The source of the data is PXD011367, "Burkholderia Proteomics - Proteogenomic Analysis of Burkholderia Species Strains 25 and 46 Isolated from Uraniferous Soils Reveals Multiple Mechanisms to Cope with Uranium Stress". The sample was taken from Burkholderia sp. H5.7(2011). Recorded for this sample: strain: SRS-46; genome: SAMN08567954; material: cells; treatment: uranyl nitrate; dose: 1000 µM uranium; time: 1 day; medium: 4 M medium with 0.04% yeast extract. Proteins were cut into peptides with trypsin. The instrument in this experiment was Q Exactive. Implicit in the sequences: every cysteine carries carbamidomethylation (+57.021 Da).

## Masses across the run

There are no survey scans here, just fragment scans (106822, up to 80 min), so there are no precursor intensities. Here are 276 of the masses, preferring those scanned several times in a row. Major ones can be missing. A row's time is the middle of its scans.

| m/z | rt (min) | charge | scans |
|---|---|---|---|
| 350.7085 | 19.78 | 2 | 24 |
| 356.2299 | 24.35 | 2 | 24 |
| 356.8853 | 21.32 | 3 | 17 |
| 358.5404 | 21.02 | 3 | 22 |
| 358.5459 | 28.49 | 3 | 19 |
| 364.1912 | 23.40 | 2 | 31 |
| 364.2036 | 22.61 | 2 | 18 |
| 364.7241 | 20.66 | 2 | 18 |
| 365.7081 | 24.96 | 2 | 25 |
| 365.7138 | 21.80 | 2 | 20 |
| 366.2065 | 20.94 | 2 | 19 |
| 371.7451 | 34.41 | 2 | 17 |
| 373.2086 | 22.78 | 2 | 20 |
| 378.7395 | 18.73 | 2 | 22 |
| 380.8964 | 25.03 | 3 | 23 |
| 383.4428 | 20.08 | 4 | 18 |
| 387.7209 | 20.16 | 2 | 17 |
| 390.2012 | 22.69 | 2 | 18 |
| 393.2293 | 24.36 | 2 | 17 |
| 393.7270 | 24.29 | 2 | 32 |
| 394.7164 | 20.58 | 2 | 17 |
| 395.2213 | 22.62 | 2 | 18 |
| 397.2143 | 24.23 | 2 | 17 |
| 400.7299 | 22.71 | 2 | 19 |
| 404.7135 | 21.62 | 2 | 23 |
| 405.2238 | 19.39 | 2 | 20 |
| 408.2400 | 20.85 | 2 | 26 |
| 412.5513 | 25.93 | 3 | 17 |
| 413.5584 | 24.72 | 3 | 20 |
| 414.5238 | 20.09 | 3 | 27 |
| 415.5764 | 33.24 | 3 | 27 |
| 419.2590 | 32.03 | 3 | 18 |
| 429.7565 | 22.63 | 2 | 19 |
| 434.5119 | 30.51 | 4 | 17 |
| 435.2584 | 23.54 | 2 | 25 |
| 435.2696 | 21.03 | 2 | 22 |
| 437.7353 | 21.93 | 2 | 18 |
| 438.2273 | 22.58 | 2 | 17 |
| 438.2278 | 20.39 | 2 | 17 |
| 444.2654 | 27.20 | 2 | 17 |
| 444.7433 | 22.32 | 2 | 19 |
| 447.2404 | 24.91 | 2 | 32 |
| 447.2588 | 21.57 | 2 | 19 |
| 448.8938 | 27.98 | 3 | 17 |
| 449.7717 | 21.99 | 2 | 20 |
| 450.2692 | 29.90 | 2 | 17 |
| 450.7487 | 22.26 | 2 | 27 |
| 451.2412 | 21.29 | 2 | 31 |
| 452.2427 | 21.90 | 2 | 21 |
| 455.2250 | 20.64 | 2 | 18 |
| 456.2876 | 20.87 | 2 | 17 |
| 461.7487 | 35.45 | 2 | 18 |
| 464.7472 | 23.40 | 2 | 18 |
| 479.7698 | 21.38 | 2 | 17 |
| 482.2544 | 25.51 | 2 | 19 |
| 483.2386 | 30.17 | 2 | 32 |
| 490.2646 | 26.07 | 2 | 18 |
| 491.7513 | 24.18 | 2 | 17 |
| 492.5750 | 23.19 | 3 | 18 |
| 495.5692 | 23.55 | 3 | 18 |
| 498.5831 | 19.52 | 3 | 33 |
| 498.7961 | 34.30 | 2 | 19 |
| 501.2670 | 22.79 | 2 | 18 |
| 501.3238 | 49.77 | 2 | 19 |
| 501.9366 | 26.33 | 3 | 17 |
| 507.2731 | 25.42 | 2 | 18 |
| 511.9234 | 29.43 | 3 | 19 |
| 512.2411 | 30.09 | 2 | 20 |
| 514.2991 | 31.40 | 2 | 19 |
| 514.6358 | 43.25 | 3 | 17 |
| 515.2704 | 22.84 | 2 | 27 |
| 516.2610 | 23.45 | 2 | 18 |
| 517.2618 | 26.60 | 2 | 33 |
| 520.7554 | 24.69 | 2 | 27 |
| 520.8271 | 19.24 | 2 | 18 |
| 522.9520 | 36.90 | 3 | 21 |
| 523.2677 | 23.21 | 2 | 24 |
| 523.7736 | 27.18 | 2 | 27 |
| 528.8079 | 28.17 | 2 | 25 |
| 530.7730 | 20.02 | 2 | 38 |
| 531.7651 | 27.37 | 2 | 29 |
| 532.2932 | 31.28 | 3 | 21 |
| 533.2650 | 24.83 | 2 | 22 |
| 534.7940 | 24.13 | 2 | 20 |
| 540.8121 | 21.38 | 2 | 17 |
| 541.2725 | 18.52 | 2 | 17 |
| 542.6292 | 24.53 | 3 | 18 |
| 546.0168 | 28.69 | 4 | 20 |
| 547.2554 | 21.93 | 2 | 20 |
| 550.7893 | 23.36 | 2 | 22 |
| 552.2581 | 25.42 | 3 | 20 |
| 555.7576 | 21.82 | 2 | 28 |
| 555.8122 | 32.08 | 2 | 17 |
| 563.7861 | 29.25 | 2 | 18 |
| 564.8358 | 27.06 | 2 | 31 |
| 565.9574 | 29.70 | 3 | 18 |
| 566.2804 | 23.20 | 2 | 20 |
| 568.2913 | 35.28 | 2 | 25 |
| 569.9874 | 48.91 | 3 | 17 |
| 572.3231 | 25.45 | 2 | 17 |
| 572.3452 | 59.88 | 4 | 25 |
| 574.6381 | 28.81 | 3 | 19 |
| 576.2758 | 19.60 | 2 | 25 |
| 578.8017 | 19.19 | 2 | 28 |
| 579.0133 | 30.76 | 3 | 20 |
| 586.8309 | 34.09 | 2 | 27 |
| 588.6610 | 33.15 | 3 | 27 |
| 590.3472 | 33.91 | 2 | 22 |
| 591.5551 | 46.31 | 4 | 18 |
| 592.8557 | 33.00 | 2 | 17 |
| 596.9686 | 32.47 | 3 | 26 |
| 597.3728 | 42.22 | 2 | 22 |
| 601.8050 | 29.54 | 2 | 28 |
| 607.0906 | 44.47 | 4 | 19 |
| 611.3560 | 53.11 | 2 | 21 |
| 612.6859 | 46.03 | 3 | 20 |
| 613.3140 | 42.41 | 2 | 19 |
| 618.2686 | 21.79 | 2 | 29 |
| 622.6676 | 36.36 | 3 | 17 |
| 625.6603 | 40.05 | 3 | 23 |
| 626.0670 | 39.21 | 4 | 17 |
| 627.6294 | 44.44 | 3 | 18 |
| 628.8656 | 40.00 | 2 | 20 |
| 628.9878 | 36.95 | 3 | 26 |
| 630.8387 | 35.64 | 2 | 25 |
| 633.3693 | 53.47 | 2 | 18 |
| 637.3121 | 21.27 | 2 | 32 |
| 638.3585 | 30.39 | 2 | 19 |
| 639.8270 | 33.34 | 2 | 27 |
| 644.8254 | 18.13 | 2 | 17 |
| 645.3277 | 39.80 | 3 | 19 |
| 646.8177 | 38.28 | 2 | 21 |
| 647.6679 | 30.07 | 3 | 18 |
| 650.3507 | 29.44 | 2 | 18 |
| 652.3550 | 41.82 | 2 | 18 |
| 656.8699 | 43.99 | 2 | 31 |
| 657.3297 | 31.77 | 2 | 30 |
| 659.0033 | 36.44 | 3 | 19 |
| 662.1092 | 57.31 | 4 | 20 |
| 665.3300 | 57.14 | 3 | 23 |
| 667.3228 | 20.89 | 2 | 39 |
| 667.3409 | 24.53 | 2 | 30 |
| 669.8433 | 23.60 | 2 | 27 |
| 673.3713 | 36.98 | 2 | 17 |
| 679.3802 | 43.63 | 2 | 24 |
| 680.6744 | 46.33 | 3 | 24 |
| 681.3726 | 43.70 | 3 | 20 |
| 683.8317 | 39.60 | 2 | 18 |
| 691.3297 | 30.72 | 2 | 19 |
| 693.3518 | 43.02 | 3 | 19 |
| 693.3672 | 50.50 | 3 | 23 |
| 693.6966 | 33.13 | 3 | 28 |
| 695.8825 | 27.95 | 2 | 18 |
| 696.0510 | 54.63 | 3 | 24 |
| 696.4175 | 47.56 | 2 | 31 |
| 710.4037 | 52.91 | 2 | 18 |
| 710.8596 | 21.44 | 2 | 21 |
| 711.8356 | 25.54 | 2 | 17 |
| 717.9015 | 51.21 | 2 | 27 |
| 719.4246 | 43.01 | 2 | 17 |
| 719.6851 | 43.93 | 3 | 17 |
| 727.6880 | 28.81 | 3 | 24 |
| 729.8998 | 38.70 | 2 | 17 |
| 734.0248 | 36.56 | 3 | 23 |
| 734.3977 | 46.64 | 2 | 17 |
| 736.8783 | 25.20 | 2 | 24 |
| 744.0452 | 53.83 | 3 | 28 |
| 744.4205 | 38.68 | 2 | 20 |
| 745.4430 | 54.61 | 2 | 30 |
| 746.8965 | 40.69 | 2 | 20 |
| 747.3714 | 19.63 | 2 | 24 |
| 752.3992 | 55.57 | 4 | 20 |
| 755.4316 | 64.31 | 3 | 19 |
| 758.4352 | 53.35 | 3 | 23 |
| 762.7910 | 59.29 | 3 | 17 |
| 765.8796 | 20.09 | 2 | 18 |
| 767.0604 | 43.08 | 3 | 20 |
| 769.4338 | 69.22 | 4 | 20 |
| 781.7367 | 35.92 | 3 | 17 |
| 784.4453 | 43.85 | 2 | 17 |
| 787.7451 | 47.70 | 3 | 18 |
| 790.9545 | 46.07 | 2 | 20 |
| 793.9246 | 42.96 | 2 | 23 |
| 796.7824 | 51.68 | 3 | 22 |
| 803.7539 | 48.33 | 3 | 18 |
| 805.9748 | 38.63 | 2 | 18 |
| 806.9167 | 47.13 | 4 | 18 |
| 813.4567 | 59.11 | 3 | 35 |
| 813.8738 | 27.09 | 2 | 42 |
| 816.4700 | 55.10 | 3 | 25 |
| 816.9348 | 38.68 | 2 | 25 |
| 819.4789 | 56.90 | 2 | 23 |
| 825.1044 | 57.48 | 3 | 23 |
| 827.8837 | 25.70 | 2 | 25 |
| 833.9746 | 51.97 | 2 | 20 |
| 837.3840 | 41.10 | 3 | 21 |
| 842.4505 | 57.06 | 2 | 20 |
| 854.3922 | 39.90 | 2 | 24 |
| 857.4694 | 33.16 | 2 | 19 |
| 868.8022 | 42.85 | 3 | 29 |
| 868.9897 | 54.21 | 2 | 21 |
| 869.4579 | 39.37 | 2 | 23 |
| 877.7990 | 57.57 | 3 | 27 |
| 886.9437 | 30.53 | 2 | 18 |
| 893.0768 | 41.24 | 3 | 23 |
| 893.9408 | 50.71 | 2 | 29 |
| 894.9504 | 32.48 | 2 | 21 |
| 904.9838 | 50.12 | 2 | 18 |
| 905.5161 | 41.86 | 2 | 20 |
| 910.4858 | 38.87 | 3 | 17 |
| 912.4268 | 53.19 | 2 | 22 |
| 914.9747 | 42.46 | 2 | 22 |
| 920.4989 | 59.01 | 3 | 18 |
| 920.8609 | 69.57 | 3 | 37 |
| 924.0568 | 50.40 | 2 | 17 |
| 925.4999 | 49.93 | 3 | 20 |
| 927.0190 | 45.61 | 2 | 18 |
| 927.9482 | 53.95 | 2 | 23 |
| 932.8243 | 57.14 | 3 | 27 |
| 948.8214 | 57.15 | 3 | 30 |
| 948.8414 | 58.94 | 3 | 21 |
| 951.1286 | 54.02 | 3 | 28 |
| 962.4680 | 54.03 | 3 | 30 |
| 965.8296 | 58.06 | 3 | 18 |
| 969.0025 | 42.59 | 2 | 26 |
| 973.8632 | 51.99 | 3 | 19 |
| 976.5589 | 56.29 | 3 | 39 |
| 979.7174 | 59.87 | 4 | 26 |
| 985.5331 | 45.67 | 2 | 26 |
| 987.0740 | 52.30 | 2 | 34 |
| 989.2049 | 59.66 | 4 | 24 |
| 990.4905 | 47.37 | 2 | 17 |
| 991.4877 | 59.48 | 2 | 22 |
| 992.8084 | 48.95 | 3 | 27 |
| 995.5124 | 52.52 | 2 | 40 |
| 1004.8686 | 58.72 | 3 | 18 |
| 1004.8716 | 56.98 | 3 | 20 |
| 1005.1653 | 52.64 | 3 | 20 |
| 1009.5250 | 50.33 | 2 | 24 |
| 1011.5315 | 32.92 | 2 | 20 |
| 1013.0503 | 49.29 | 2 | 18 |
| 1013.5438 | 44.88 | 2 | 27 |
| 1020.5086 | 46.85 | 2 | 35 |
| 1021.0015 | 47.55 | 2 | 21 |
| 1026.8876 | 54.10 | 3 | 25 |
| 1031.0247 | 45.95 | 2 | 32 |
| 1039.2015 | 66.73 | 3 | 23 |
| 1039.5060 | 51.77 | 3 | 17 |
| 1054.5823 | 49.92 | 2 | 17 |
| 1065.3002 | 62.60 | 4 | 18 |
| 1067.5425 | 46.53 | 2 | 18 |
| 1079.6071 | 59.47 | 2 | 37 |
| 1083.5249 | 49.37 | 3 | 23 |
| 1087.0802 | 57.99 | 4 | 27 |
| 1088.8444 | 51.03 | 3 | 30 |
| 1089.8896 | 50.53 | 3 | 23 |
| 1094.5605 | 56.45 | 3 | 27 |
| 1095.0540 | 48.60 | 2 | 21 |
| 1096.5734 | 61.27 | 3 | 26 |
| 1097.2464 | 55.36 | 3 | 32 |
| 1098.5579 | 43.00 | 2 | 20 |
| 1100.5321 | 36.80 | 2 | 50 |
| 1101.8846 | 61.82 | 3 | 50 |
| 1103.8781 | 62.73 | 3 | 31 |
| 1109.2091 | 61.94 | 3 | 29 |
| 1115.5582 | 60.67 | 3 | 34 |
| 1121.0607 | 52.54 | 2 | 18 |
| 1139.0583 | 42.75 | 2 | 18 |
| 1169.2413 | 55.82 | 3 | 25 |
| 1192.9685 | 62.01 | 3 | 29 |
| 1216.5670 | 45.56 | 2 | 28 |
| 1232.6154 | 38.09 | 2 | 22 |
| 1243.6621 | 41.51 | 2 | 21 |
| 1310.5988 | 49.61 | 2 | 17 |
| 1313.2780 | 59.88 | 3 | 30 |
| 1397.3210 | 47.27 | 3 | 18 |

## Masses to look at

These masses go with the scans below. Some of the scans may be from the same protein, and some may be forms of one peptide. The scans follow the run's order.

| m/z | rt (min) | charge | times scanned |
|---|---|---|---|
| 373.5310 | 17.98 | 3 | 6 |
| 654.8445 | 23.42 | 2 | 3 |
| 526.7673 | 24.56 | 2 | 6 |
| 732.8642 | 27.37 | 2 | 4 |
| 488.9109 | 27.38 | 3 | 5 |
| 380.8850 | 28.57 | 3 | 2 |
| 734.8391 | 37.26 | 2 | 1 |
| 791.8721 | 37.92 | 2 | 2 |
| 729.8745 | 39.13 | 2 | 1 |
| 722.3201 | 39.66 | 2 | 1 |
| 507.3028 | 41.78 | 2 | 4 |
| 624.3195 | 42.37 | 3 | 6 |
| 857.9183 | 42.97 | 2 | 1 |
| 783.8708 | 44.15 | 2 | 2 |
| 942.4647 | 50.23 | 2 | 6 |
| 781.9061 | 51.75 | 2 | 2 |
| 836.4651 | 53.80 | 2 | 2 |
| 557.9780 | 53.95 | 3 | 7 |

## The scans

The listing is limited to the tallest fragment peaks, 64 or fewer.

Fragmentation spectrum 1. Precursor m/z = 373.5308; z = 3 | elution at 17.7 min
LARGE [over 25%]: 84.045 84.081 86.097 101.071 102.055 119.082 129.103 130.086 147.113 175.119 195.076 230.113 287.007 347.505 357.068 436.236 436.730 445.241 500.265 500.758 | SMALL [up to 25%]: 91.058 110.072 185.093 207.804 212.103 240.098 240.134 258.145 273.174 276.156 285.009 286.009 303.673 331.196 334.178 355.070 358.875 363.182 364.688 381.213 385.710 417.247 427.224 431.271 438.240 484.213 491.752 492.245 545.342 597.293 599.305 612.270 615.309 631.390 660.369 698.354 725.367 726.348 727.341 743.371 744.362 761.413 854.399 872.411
Plausible peptides:
- TQQTDRIEK, probability 99%
Source protein: Vanillate O-demethylase oxidoreductase VanB (WM16_04045, A0A107JG77, Burkholderia ubonensis)
Fragment assignments: 84.05: immonium E-H2O, 84.08: immonium K-NH3, 86.10: immonium L/I, 101.07: immonium Q, 102.06: immonium E, 129.10: y1-H2O, 130.09: y1-NH3, 147.11: y1, 212.10: b2-H2O, 230.11: b2, 258.15: y2-H2O, 273.17: y4++, 276.16: y2, 381.21: y6++, 436.24: y7-H2O++, 436.73: y7-NH3++, 445.24: y7++, 500.27: y8-H2O++, 500.76: y8-NH3++, 545.34: y4, 660.37: y5, 761.41: y6

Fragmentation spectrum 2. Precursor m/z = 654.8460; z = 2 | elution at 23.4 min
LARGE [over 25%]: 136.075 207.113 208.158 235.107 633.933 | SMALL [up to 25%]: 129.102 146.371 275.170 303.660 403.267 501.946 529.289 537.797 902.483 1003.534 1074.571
Plausible peptides:
- AYATEQIEKQK, probability 99%
Source protein: Isoleucine--tRNA ligase (ileS, A0A2S8J180, Burkholderia cepacia)
Fragment assignments: 129.10: y1-H2O, 136.08: immonium Y, 207.11: a2, 235.11: b2, 275.17: y2, 403.27: y3, 529.29: y9-NH3++, 537.80: y9++, 902.48: y7, 1003.53: y8, 1074.57: y9

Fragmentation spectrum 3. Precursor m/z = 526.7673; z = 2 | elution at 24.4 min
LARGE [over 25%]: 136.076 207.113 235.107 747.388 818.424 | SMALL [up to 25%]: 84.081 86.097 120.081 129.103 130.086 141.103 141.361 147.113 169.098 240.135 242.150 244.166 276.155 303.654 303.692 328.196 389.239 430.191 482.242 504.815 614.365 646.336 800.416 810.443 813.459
Relative to scan 2, the neutral mass is about 256.16 Da lighter. Recurring here: scan 2's b2. Moved by the same mass: that scan's y3 to 147.11 (y1 here), y7 to 646.34 (y5 here), y8 to 747.39 (y6 here), y9 to 818.42 (y7 here).
Plausible peptides:
- AYATEQIEK, probability 99%
Source protein: Isoleucine--tRNA ligase (ileS, A0A2S8J180, Burkholderia cepacia)
Fragment assignments: 84.08: immonium K-NH3, 86.10: immonium L/I, 129.10: y1-H2O, 130.09: y1-NH3, 136.08: immonium Y, 147.11: y1, 207.11: a2, 235.11: b2, 242.15: internal-QI, 276.16: y2, 389.24: y3, 430.19: internal-ATEQ, 482.24: y8-H2O++, 646.34: y5, 747.39: y6, 800.42: y7-H2O, 818.42: y7

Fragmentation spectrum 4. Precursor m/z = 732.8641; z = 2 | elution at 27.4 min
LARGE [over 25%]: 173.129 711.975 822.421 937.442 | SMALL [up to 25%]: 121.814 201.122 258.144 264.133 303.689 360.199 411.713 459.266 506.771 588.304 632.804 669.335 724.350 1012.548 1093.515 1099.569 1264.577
Plausible peptides:
- SLGNGVDPHEVANR, probability 99%
Source protein: Isoleucine--tRNA ligase (ileS, A0A2S8J180, Burkholderia cepacia)
Fragment assignments: 173.13: a2, 201.12: b2, 258.14: b3, 360.20: y3, 411.71: y7++, 459.27: y4, 588.30: y5, 632.80: y12++, 724.35: prec-NH3++, 822.42: y7, 937.44: y8

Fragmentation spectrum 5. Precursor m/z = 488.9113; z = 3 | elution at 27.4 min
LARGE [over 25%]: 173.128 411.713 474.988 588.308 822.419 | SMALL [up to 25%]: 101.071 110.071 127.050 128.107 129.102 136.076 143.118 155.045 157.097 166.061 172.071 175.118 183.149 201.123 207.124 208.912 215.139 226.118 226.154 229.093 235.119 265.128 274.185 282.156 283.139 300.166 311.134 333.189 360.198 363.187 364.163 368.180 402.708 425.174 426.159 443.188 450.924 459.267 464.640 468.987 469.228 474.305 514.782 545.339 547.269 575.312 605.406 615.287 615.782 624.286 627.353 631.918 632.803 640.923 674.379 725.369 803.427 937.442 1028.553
The same neutral mass as scan 4, in a different charge state and at about the same time. The peaks in common include scan 4's b2, y3, y4, y5, y7, y7++, y8 and y12++.
Plausible peptides:
- SLGNGVDPHEVANR, probability 99%
Source protein: Isoleucine--tRNA ligase (ileS, A0A2S8J180, Burkholderia cepacia)
Fragment assignments: 110.07: immonium H, 129.10: internal-GV-CO, 157.10: internal-GV, 172.07: internal-GN, 173.13: a2, 175.12: y1, 201.12: b2, 207.12: internal-PH-CO, 229.09: internal-GNG, 235.12: internal-PH, 360.20: y3, 363.19: y6++, 364.16: internal-PHE, 402.71: y7-H2O++, 411.71: y7++, 459.27: y4, 469.23: y8++, 547.27: y10++, 588.31: y5, 624.29: y12-NH3++, 632.80: y12++, 725.37: y6, 822.42: y7, 937.44: y8

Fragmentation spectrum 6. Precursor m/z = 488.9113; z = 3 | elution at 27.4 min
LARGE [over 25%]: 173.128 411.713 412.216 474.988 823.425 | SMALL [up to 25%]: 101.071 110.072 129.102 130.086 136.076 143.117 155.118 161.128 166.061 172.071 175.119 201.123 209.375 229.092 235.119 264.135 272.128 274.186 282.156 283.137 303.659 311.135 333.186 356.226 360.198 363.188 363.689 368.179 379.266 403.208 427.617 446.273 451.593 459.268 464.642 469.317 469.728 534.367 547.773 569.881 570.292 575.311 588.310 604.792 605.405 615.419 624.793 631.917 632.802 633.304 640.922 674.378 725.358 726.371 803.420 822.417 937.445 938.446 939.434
The same precursor as scan 5 and at about the same time. Recurring here: that scan's y4, y5, y6, y6++, y7, y7++, y8 and y12++.
Plausible peptides:
- SLGNGVDPHEVANR, probability 99%
Source protein: Isoleucine--tRNA ligase (ileS, A0A2S8J180, Burkholderia cepacia)
Fragment assignments: 110.07: immonium H, 173.13: a2, 175.12: y1, 201.12: b2, 229.09: internal-GNG, 360.20: y3, 363.19: y6++, 411.71: y7++, 459.27: y4, 570.29: y5-H2O, 588.31: y5, 632.80: y12++, 725.36: y6, 822.42: y7, 937.45: y8

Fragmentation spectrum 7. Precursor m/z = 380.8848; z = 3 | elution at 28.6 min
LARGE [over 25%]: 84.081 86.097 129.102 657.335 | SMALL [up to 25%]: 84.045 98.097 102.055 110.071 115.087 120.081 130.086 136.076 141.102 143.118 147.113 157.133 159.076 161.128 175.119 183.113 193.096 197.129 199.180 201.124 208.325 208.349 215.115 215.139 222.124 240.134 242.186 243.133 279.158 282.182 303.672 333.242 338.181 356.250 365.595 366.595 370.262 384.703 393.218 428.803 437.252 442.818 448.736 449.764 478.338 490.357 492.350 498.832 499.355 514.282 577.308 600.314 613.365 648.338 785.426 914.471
Plausible peptides:
- IIEKGYVYR, probability 99%
Source protein: Isoleucine--tRNA ligase (ileS, A0A2S8J180, Burkholderia cepacia)
Fragment assignments: 84.05: immonium E-H2O, 84.08: immonium K-NH3, 86.10: immonium L/I, 102.06: immonium E, 136.08: immonium Y, 175.12: y1, 199.18: a2, 215.14: internal-IE-CO, 243.13: internal-IE, 338.18: y2, 384.70: y6-NH3++, 393.22: y6++, 437.25: y3, 448.74: y7-H2O++, 514.28: y8++, 600.31: y4, 657.34: y5, 785.43: y6, 914.47: y7

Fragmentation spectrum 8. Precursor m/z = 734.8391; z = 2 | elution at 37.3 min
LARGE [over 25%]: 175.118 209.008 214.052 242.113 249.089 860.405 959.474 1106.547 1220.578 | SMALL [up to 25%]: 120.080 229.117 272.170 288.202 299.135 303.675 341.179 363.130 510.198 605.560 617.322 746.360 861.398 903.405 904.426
Plausible peptides:
- TM(ox)NFVNEAEEIR, probability 50%
- TM(ox)NFVNEAEELR, probability 50%
These differ only by I and L, which have the same mass.
Source protein: Isoleucine--tRNA ligase (ileS, A0A2S8J180, Burkholderia cepacia)
Fragment assignments for the first candidate: 120.08: immonium F, 175.12: y1, 249.09: b2, 288.20: y2, 299.14: b3-CH4SO, 363.13: b3, 510.20: b4, 617.32: y5, 746.36: y6, 860.41: y7, 959.47: y8, 1106.55: y9, 1220.58: y10

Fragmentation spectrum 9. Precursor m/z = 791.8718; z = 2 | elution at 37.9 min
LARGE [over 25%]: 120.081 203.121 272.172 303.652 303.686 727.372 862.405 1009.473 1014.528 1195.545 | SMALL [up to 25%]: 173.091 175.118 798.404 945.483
Plausible peptides:
- ATSQWFAGM(ox)DVTPR, probability 90%
Source protein: Isoleucine--tRNA ligase (ileS, A0A2S8J180, Burkholderia cepacia)
Fragment assignments: 120.08: immonium F, 173.09: b2, 175.12: y1, 272.17: y2, 727.37: y7-CH4SO, 798.40: y8-CH4SO, 862.41: y8, 1009.47: y9, 1195.55: y10

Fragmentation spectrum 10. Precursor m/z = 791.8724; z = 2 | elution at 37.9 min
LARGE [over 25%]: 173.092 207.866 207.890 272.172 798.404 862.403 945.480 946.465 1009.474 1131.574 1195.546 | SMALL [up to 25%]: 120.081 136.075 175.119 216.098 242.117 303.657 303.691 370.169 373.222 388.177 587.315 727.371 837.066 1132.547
The same precursor as scan 9 and at about the same time. The peaks in common include scan 9's b2, y1, y2, y8, y9 and y10.
Plausible peptides:
- ATSQWFAGM(ox)DVTPR, probability 99%
Source protein: Isoleucine--tRNA ligase (ileS, A0A2S8J180, Burkholderia cepacia)
Fragment assignments: 120.08: immonium F, 173.09: b2, 175.12: y1, 216.10: internal-SQ, 242.12: b3-H2O, 272.17: y2, 370.17: b4-H2O, 373.22: y3, 388.18: b4, 587.32: y5, 727.37: y7-CH4SO, 798.40: y8-CH4SO, 862.40: y8, 945.48: y9-CH4SO, 1009.47: y9, 1195.55: y10

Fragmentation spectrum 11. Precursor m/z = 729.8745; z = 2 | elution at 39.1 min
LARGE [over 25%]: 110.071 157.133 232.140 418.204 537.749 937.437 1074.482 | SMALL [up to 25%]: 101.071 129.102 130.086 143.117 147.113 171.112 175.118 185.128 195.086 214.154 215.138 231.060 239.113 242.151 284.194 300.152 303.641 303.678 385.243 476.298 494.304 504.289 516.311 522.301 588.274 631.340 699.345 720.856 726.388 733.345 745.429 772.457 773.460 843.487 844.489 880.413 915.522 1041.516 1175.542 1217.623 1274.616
Plausible peptides:
- GLLTHGFTVDGEGR, probability 99%
Source protein: Isoleucine--tRNA ligase (ileS, A0A2S8J180, Burkholderia cepacia)
Fragment assignments: 110.07: immonium H, 143.12: a2, 171.11: b2, 175.12: y1, 195.09: internal-HG, 215.14: internal-LT, 232.14: y2, 239.11: internal-TH, 284.19: b3, 385.24: b4, 418.20: y4, 494.30: a5, 504.29: b5-H2O, 522.30: b5, 537.75: y10++, 588.27: y11++, 720.86: prec-H2O++, 726.39: b7, 733.35: y7, 880.41: y8, 937.44: y9, 1074.48: y10, 1175.54: y11

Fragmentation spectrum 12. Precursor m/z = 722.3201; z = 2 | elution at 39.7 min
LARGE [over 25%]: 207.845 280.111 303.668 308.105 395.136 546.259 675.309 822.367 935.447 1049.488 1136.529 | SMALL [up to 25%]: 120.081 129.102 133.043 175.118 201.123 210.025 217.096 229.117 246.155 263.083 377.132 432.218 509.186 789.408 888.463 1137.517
Plausible peptides:
- CFSNLFENGEAR, probability 99%
Source protein: a variant or close relative of Isoleucine--tRNA ligase (ileS, A0A2S8J180, Burkholderia cepacia)
Fragment assignments: 120.08: immonium F, 133.04: a1, 175.12: y1, 246.16: y2, 280.11: a2, 308.11: b2, 377.13: b3-H2O, 395.14: b3, 432.22: y4, 509.19: b4, 546.26: y5, 675.31: y6, 822.37: y7, 935.45: y8, 1049.49: y9, 1136.53: y10

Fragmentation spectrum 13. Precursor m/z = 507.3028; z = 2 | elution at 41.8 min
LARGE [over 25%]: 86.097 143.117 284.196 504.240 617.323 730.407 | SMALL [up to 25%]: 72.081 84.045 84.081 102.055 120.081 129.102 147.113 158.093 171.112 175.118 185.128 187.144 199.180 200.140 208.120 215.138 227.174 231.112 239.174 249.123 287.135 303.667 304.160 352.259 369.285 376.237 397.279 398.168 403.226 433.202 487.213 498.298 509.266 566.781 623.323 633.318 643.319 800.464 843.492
Plausible peptides:
- GLLIIAEER, probability 99%
Source protein: Isoleucine--tRNA ligase (ileS, A0A2S8J180, Burkholderia cepacia)
Fragment assignments: 84.05: immonium E-H2O, 86.10: immonium L/I, 102.06: immonium E, 143.12: a2, 158.09: y1-NH3, 171.11: b2, 175.12: y1, 185.13: internal-IA, 199.18: internal-LL-CO, 227.17: internal-LL, 284.20: b3, 287.14: y2-NH3, 304.16: y2, 369.29: a4, 397.28: b4, 433.20: y3, 487.21: y4-NH3, 498.30: prec-H2O++, 504.24: y4, 617.32: y5, 730.41: y6, 843.49: y7

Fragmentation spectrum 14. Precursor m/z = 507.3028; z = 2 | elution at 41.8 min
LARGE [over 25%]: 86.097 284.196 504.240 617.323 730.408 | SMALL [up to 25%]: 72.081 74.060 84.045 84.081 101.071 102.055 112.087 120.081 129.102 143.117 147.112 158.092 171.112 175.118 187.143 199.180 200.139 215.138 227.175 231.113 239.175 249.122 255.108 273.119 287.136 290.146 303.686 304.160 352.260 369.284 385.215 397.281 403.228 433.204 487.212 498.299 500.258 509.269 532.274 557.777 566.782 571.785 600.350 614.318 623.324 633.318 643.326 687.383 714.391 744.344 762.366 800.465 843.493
The same precursor as scan 13 and at about the same time. The peaks in common include scan 13's b4, y1, y2, y3, y4, y5, y6 and y7.
Plausible peptides:
- GLLIIAEER, probability 99%
Source protein: Isoleucine--tRNA ligase (ileS, A0A2S8J180, Burkholderia cepacia)
Fragment assignments: 84.05: immonium E-H2O, 86.10: immonium L/I, 102.06: immonium E, 112.09: immonium R-NH3, 143.12: a2, 158.09: y1-NH3, 171.11: b2, 175.12: y1, 199.18: internal-LL-CO, 227.18: internal-LL, 284.20: b3, 287.14: y2-NH3, 304.16: y2, 369.28: a4, 397.28: b4, 433.20: y3, 487.21: y4-NH3, 498.30: prec-H2O++, 504.24: y4, 617.32: y5, 730.41: y6, 843.49: y7

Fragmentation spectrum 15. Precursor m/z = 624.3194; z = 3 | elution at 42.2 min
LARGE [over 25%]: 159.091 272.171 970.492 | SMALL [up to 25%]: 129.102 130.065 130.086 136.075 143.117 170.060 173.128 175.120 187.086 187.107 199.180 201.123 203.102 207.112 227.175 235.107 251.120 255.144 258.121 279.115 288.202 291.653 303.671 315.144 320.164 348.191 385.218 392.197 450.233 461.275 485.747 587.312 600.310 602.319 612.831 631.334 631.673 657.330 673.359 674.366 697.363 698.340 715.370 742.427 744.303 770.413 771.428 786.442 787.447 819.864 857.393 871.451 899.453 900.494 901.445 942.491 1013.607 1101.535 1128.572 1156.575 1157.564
Plausible peptides:
- RVEQSGIEAWQSLDPR, probability 99%
Source protein: a variant or close relative of Isoleucine--tRNA ligase (ileS, A0A2S8J180, Burkholderia cepacia)
Fragment assignments: 159.09: immonium W, 173.13: internal-SL-CO, 175.12: y1, 201.12: internal-SL, 255.14: y2-NH3, 258.12: internal-AW, 272.17: y2, 291.65: b5-H2O++, 315.14: internal-WQ, 320.16: b6-H2O++, 385.22: b3, 450.23: b8++, 485.75: b9++, 587.31: y5, 600.31: b5, 657.33: b6, 697.36: y6-H2O, 698.34: y6-NH3, 715.37: y6, 770.41: b7, 899.45: b8, 901.45: y7, 970.49: b9, 1101.54: y9, 1128.57: a10, 1156.58: b10

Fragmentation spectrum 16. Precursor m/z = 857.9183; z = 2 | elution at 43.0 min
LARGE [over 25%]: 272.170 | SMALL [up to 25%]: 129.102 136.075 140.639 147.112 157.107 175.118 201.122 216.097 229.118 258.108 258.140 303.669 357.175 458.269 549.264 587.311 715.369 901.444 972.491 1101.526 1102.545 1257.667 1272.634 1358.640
Relative to scan 15, the neutral mass is about 156.11 Da lighter. Recurring here: that scan's y1, y2, y5, y6, y7 and y9.
Plausible peptides:
- VEQSGIEAWQSLDPR, probability 90%
Source protein: a variant or close relative of Isoleucine--tRNA ligase (ileS, A0A2S8J180, Burkholderia cepacia)
Fragment assignments: 157.11: y1-H2O, 175.12: y1, 201.12: a2, 216.10: internal-QS, 229.12: b2, 258.11: internal-EQ, 272.17: y2, 357.18: b3, 587.31: y5, 715.37: y6, 901.44: y7, 972.49: y8, 1101.53: y9

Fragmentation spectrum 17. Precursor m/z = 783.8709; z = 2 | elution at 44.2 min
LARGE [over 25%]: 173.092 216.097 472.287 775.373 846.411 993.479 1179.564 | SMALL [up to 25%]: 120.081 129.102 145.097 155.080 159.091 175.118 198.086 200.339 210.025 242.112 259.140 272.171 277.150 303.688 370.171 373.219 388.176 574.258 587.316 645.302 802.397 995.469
Compared with scan 9, this peptide measures about 16.00 Da lighter. The peaks in common include scan 9's b2, y1 and y2. Shifted by that mass: scan 9's y8 to 846.41, y9 to 993.48, y10 to 1179.56.
Plausible peptides:
- ATSQWFAGMDVTPR, probability 99%
Source protein: Isoleucine--tRNA ligase (ileS, A0A2S8J180, Burkholderia cepacia)
Fragment assignments: 120.08: immonium F, 145.10: a2, 155.08: b2-H2O, 159.09: immonium W, 173.09: b2, 175.12: y1, 198.09: internal-SQ-H2O, 216.10: internal-SQ, 242.11: b3-H2O, 272.17: y2, 370.17: b4-H2O, 373.22: y3, 472.29: y4, 574.26: b5, 587.32: y5, 645.30: y11-H2O++, 775.37: y7, 846.41: y8, 993.48: y9, 1179.56: y10

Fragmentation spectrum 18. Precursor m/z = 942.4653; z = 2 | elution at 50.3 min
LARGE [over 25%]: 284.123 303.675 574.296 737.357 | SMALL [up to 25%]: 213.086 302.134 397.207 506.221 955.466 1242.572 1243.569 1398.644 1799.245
Plausible peptides:
- ETALAGVDATAFYPSWGK, probability 90%
Source protein: a variant or close relative of Isoleucine--tRNA ligase (ileS, A0A2S8J180, Burkholderia cepacia)
Fragment assignments: 213.09: b2-H2O, 284.12: b3-H2O, 302.13: b3, 397.21: b4-H2O, 574.30: y5, 737.36: y6, 955.47: y8, 1242.57: y11, 1243.57: y11 13C, 1398.64: y13

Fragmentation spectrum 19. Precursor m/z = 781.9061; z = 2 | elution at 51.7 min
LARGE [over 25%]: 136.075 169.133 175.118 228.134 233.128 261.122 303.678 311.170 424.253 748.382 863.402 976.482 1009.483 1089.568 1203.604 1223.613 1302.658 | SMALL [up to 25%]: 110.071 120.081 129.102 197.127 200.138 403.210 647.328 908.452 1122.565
Plausible peptides:
- YPVNLLDTPFPMR, probability 99%
Source protein: Isoleucine--tRNA ligase (ileS, A0A2S8J180, Burkholderia cepacia)
Fragment assignments: 120.08: immonium F, 136.08: immonium Y, 169.13: internal-PV-CO, 175.12: y1, 197.13: internal-PV, 200.14: internal-NL-CO, 228.13: internal-NL, 233.13: a2, 261.12: b2, 311.17: internal-PVN, 403.21: y3, 424.25: internal-PVNL, 647.33: y5, 748.38: y6, 863.40: y7, 976.48: y8, 1089.57: y9, 1203.60: y10, 1302.66: y11

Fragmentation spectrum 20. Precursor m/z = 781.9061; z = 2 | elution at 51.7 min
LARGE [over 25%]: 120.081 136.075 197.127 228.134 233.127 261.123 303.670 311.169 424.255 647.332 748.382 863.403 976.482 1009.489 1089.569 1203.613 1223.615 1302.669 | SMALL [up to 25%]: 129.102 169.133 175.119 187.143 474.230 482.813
Same precursor as scan 19 and at about the same time. Recurring here: that scan's y1, y5, y6, y7, y8, y9, y10 and y11.
Plausible peptides:
- YPVNLLDTPFPMR, probability 99%
Source protein: Isoleucine--tRNA ligase (ileS, A0A2S8J180, Burkholderia cepacia)
Fragment assignments: 120.08: immonium F, 136.08: immonium Y, 169.13: internal-PV-CO, 175.12: y1, 197.13: internal-PV, 228.13: internal-NL, 233.13: a2, 261.12: b2, 311.17: internal-PVN, 424.26: internal-PVNL, 474.23: b4, 647.33: y5, 748.38: y6, 863.40: y7, 976.48: y8, 1089.57: y9, 1203.61: y10, 1302.67: y11

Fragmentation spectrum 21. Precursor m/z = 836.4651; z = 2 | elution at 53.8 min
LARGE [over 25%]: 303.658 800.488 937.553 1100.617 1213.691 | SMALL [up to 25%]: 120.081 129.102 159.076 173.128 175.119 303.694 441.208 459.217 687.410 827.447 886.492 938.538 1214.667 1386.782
Plausible peptides:
- SAQTALYHLTQGLLR, probability 99%
Source protein: a variant or close relative of Isoleucine--tRNA ligase (ileS, A0A2S8J180, Burkholderia cepacia)
Fragment assignments: 159.08: b2, 175.12: y1, 441.21: b5-H2O, 459.22: b5, 687.41: y6, 800.49: y7, 827.45: prec-H2O++, 937.55: y8, 1100.62: y9, 1213.69: y10

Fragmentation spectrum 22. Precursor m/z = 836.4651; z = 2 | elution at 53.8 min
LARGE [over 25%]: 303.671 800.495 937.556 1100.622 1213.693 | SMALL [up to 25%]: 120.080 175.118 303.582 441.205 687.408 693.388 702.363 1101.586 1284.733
The same precursor as scan 21 and at about the same time. Recurring here: scan 21's y1, y6, y7, y8, y9 and y10.
Plausible peptides:
- SAQTALYHLTQGLLR, probability 99%
Source protein: a variant or close relative of Isoleucine--tRNA ligase (ileS, A0A2S8J180, Burkholderia cepacia)
Fragment assignments: 175.12: y1, 441.21: b5-H2O, 687.41: y6, 693.39: y12++, 800.50: y7, 937.56: y8, 1100.62: y9, 1213.69: y10, 1284.73: y11

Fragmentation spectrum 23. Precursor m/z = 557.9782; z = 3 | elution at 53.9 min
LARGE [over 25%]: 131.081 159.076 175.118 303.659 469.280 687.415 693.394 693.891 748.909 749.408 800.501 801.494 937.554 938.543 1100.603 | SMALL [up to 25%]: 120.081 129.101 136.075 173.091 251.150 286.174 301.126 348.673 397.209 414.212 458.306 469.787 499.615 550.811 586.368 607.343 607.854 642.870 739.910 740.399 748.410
Same neutral mass as scan 21, at another charge and at about the same time. Shared peaks include that scan's b2, y1, y6, y7, y8 and y9.
Plausible peptides:
- SAQTALYHLTQGLLR, probability 99%
Source protein: a variant or close relative of Isoleucine--tRNA ligase (ileS, A0A2S8J180, Burkholderia cepacia)
Fragment assignments: 131.08: a2, 136.08: immonium Y, 159.08: b2, 173.09: internal-TA, 175.12: y1, 251.15: internal-HL, 286.17: internal-TAL, 301.13: internal-YH, 414.21: internal-LYH, 458.31: y4, 469.28: y8++, 550.81: y9++, 586.37: y5, 642.87: y11++, 687.42: y6, 693.39: y12++, 693.89: y12++ 13C, 740.40: b14-H2O++, 748.41: y13-H2O++, 748.91: y13-NH3++, 749.41: b14++, 800.50: y7, 937.55: y8, 1100.60: y9

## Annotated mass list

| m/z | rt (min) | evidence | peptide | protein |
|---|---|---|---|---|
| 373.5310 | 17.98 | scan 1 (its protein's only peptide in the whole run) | TQQTDRIEK | Vanillate O-demethylase oxidoreductase VanB (A0A107JG77) (rests on one peptide) |
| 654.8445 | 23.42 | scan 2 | AYATEQIEKQK | ileS |
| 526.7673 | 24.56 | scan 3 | AYATEQIEK | ileS |
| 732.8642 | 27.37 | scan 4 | SLGNGVDPHEVANR | ileS |
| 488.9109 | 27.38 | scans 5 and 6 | SLGNGVDPHEVANR | ileS |
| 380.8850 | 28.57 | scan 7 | IIEKGYVYR | ileS |
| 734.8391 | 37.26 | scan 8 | TM(ox)NFVNEAEEIR (I or L uncertain) | ileS |
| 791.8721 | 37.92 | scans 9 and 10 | ATSQWFAGM(ox)DVTPR | ileS |
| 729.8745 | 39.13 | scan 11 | GLLTHGFTVDGEGR | ileS |
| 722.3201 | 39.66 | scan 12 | CFSNLFENGEAR | a variant or close relative of ileS |
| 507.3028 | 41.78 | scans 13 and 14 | GLLIIAEER | ileS |
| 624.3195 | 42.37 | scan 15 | RVEQSGIEAWQSLDPR | a variant or close relative of ileS |
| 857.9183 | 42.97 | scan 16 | VEQSGIEAWQSLDPR | a variant or close relative of ileS |
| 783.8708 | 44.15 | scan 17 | ATSQWFAGMDVTPR | ileS |
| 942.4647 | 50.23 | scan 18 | ETALAGVDATAFYPSWGK | a variant or close relative of ileS |
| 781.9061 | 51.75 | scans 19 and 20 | YPVNLLDTPFPMR | ileS |
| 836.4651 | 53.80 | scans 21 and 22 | SAQTALYHLTQGLLR | a variant or close relative of ileS |
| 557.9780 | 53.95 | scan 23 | SAQTALYHLTQGLLR | a variant or close relative of ileS |

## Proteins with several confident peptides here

- Scans 2, 3, 4, 5, 6, 7, 8, 9, 10, 11, 12, 13, 14, 15, 16, 17, 18, 19, 20, 21, 22 and 23: 14 peptides of Isoleucine--tRNA ligase (ileS, A0A2S8J180, Burkholderia cepacia) or of its close relatives.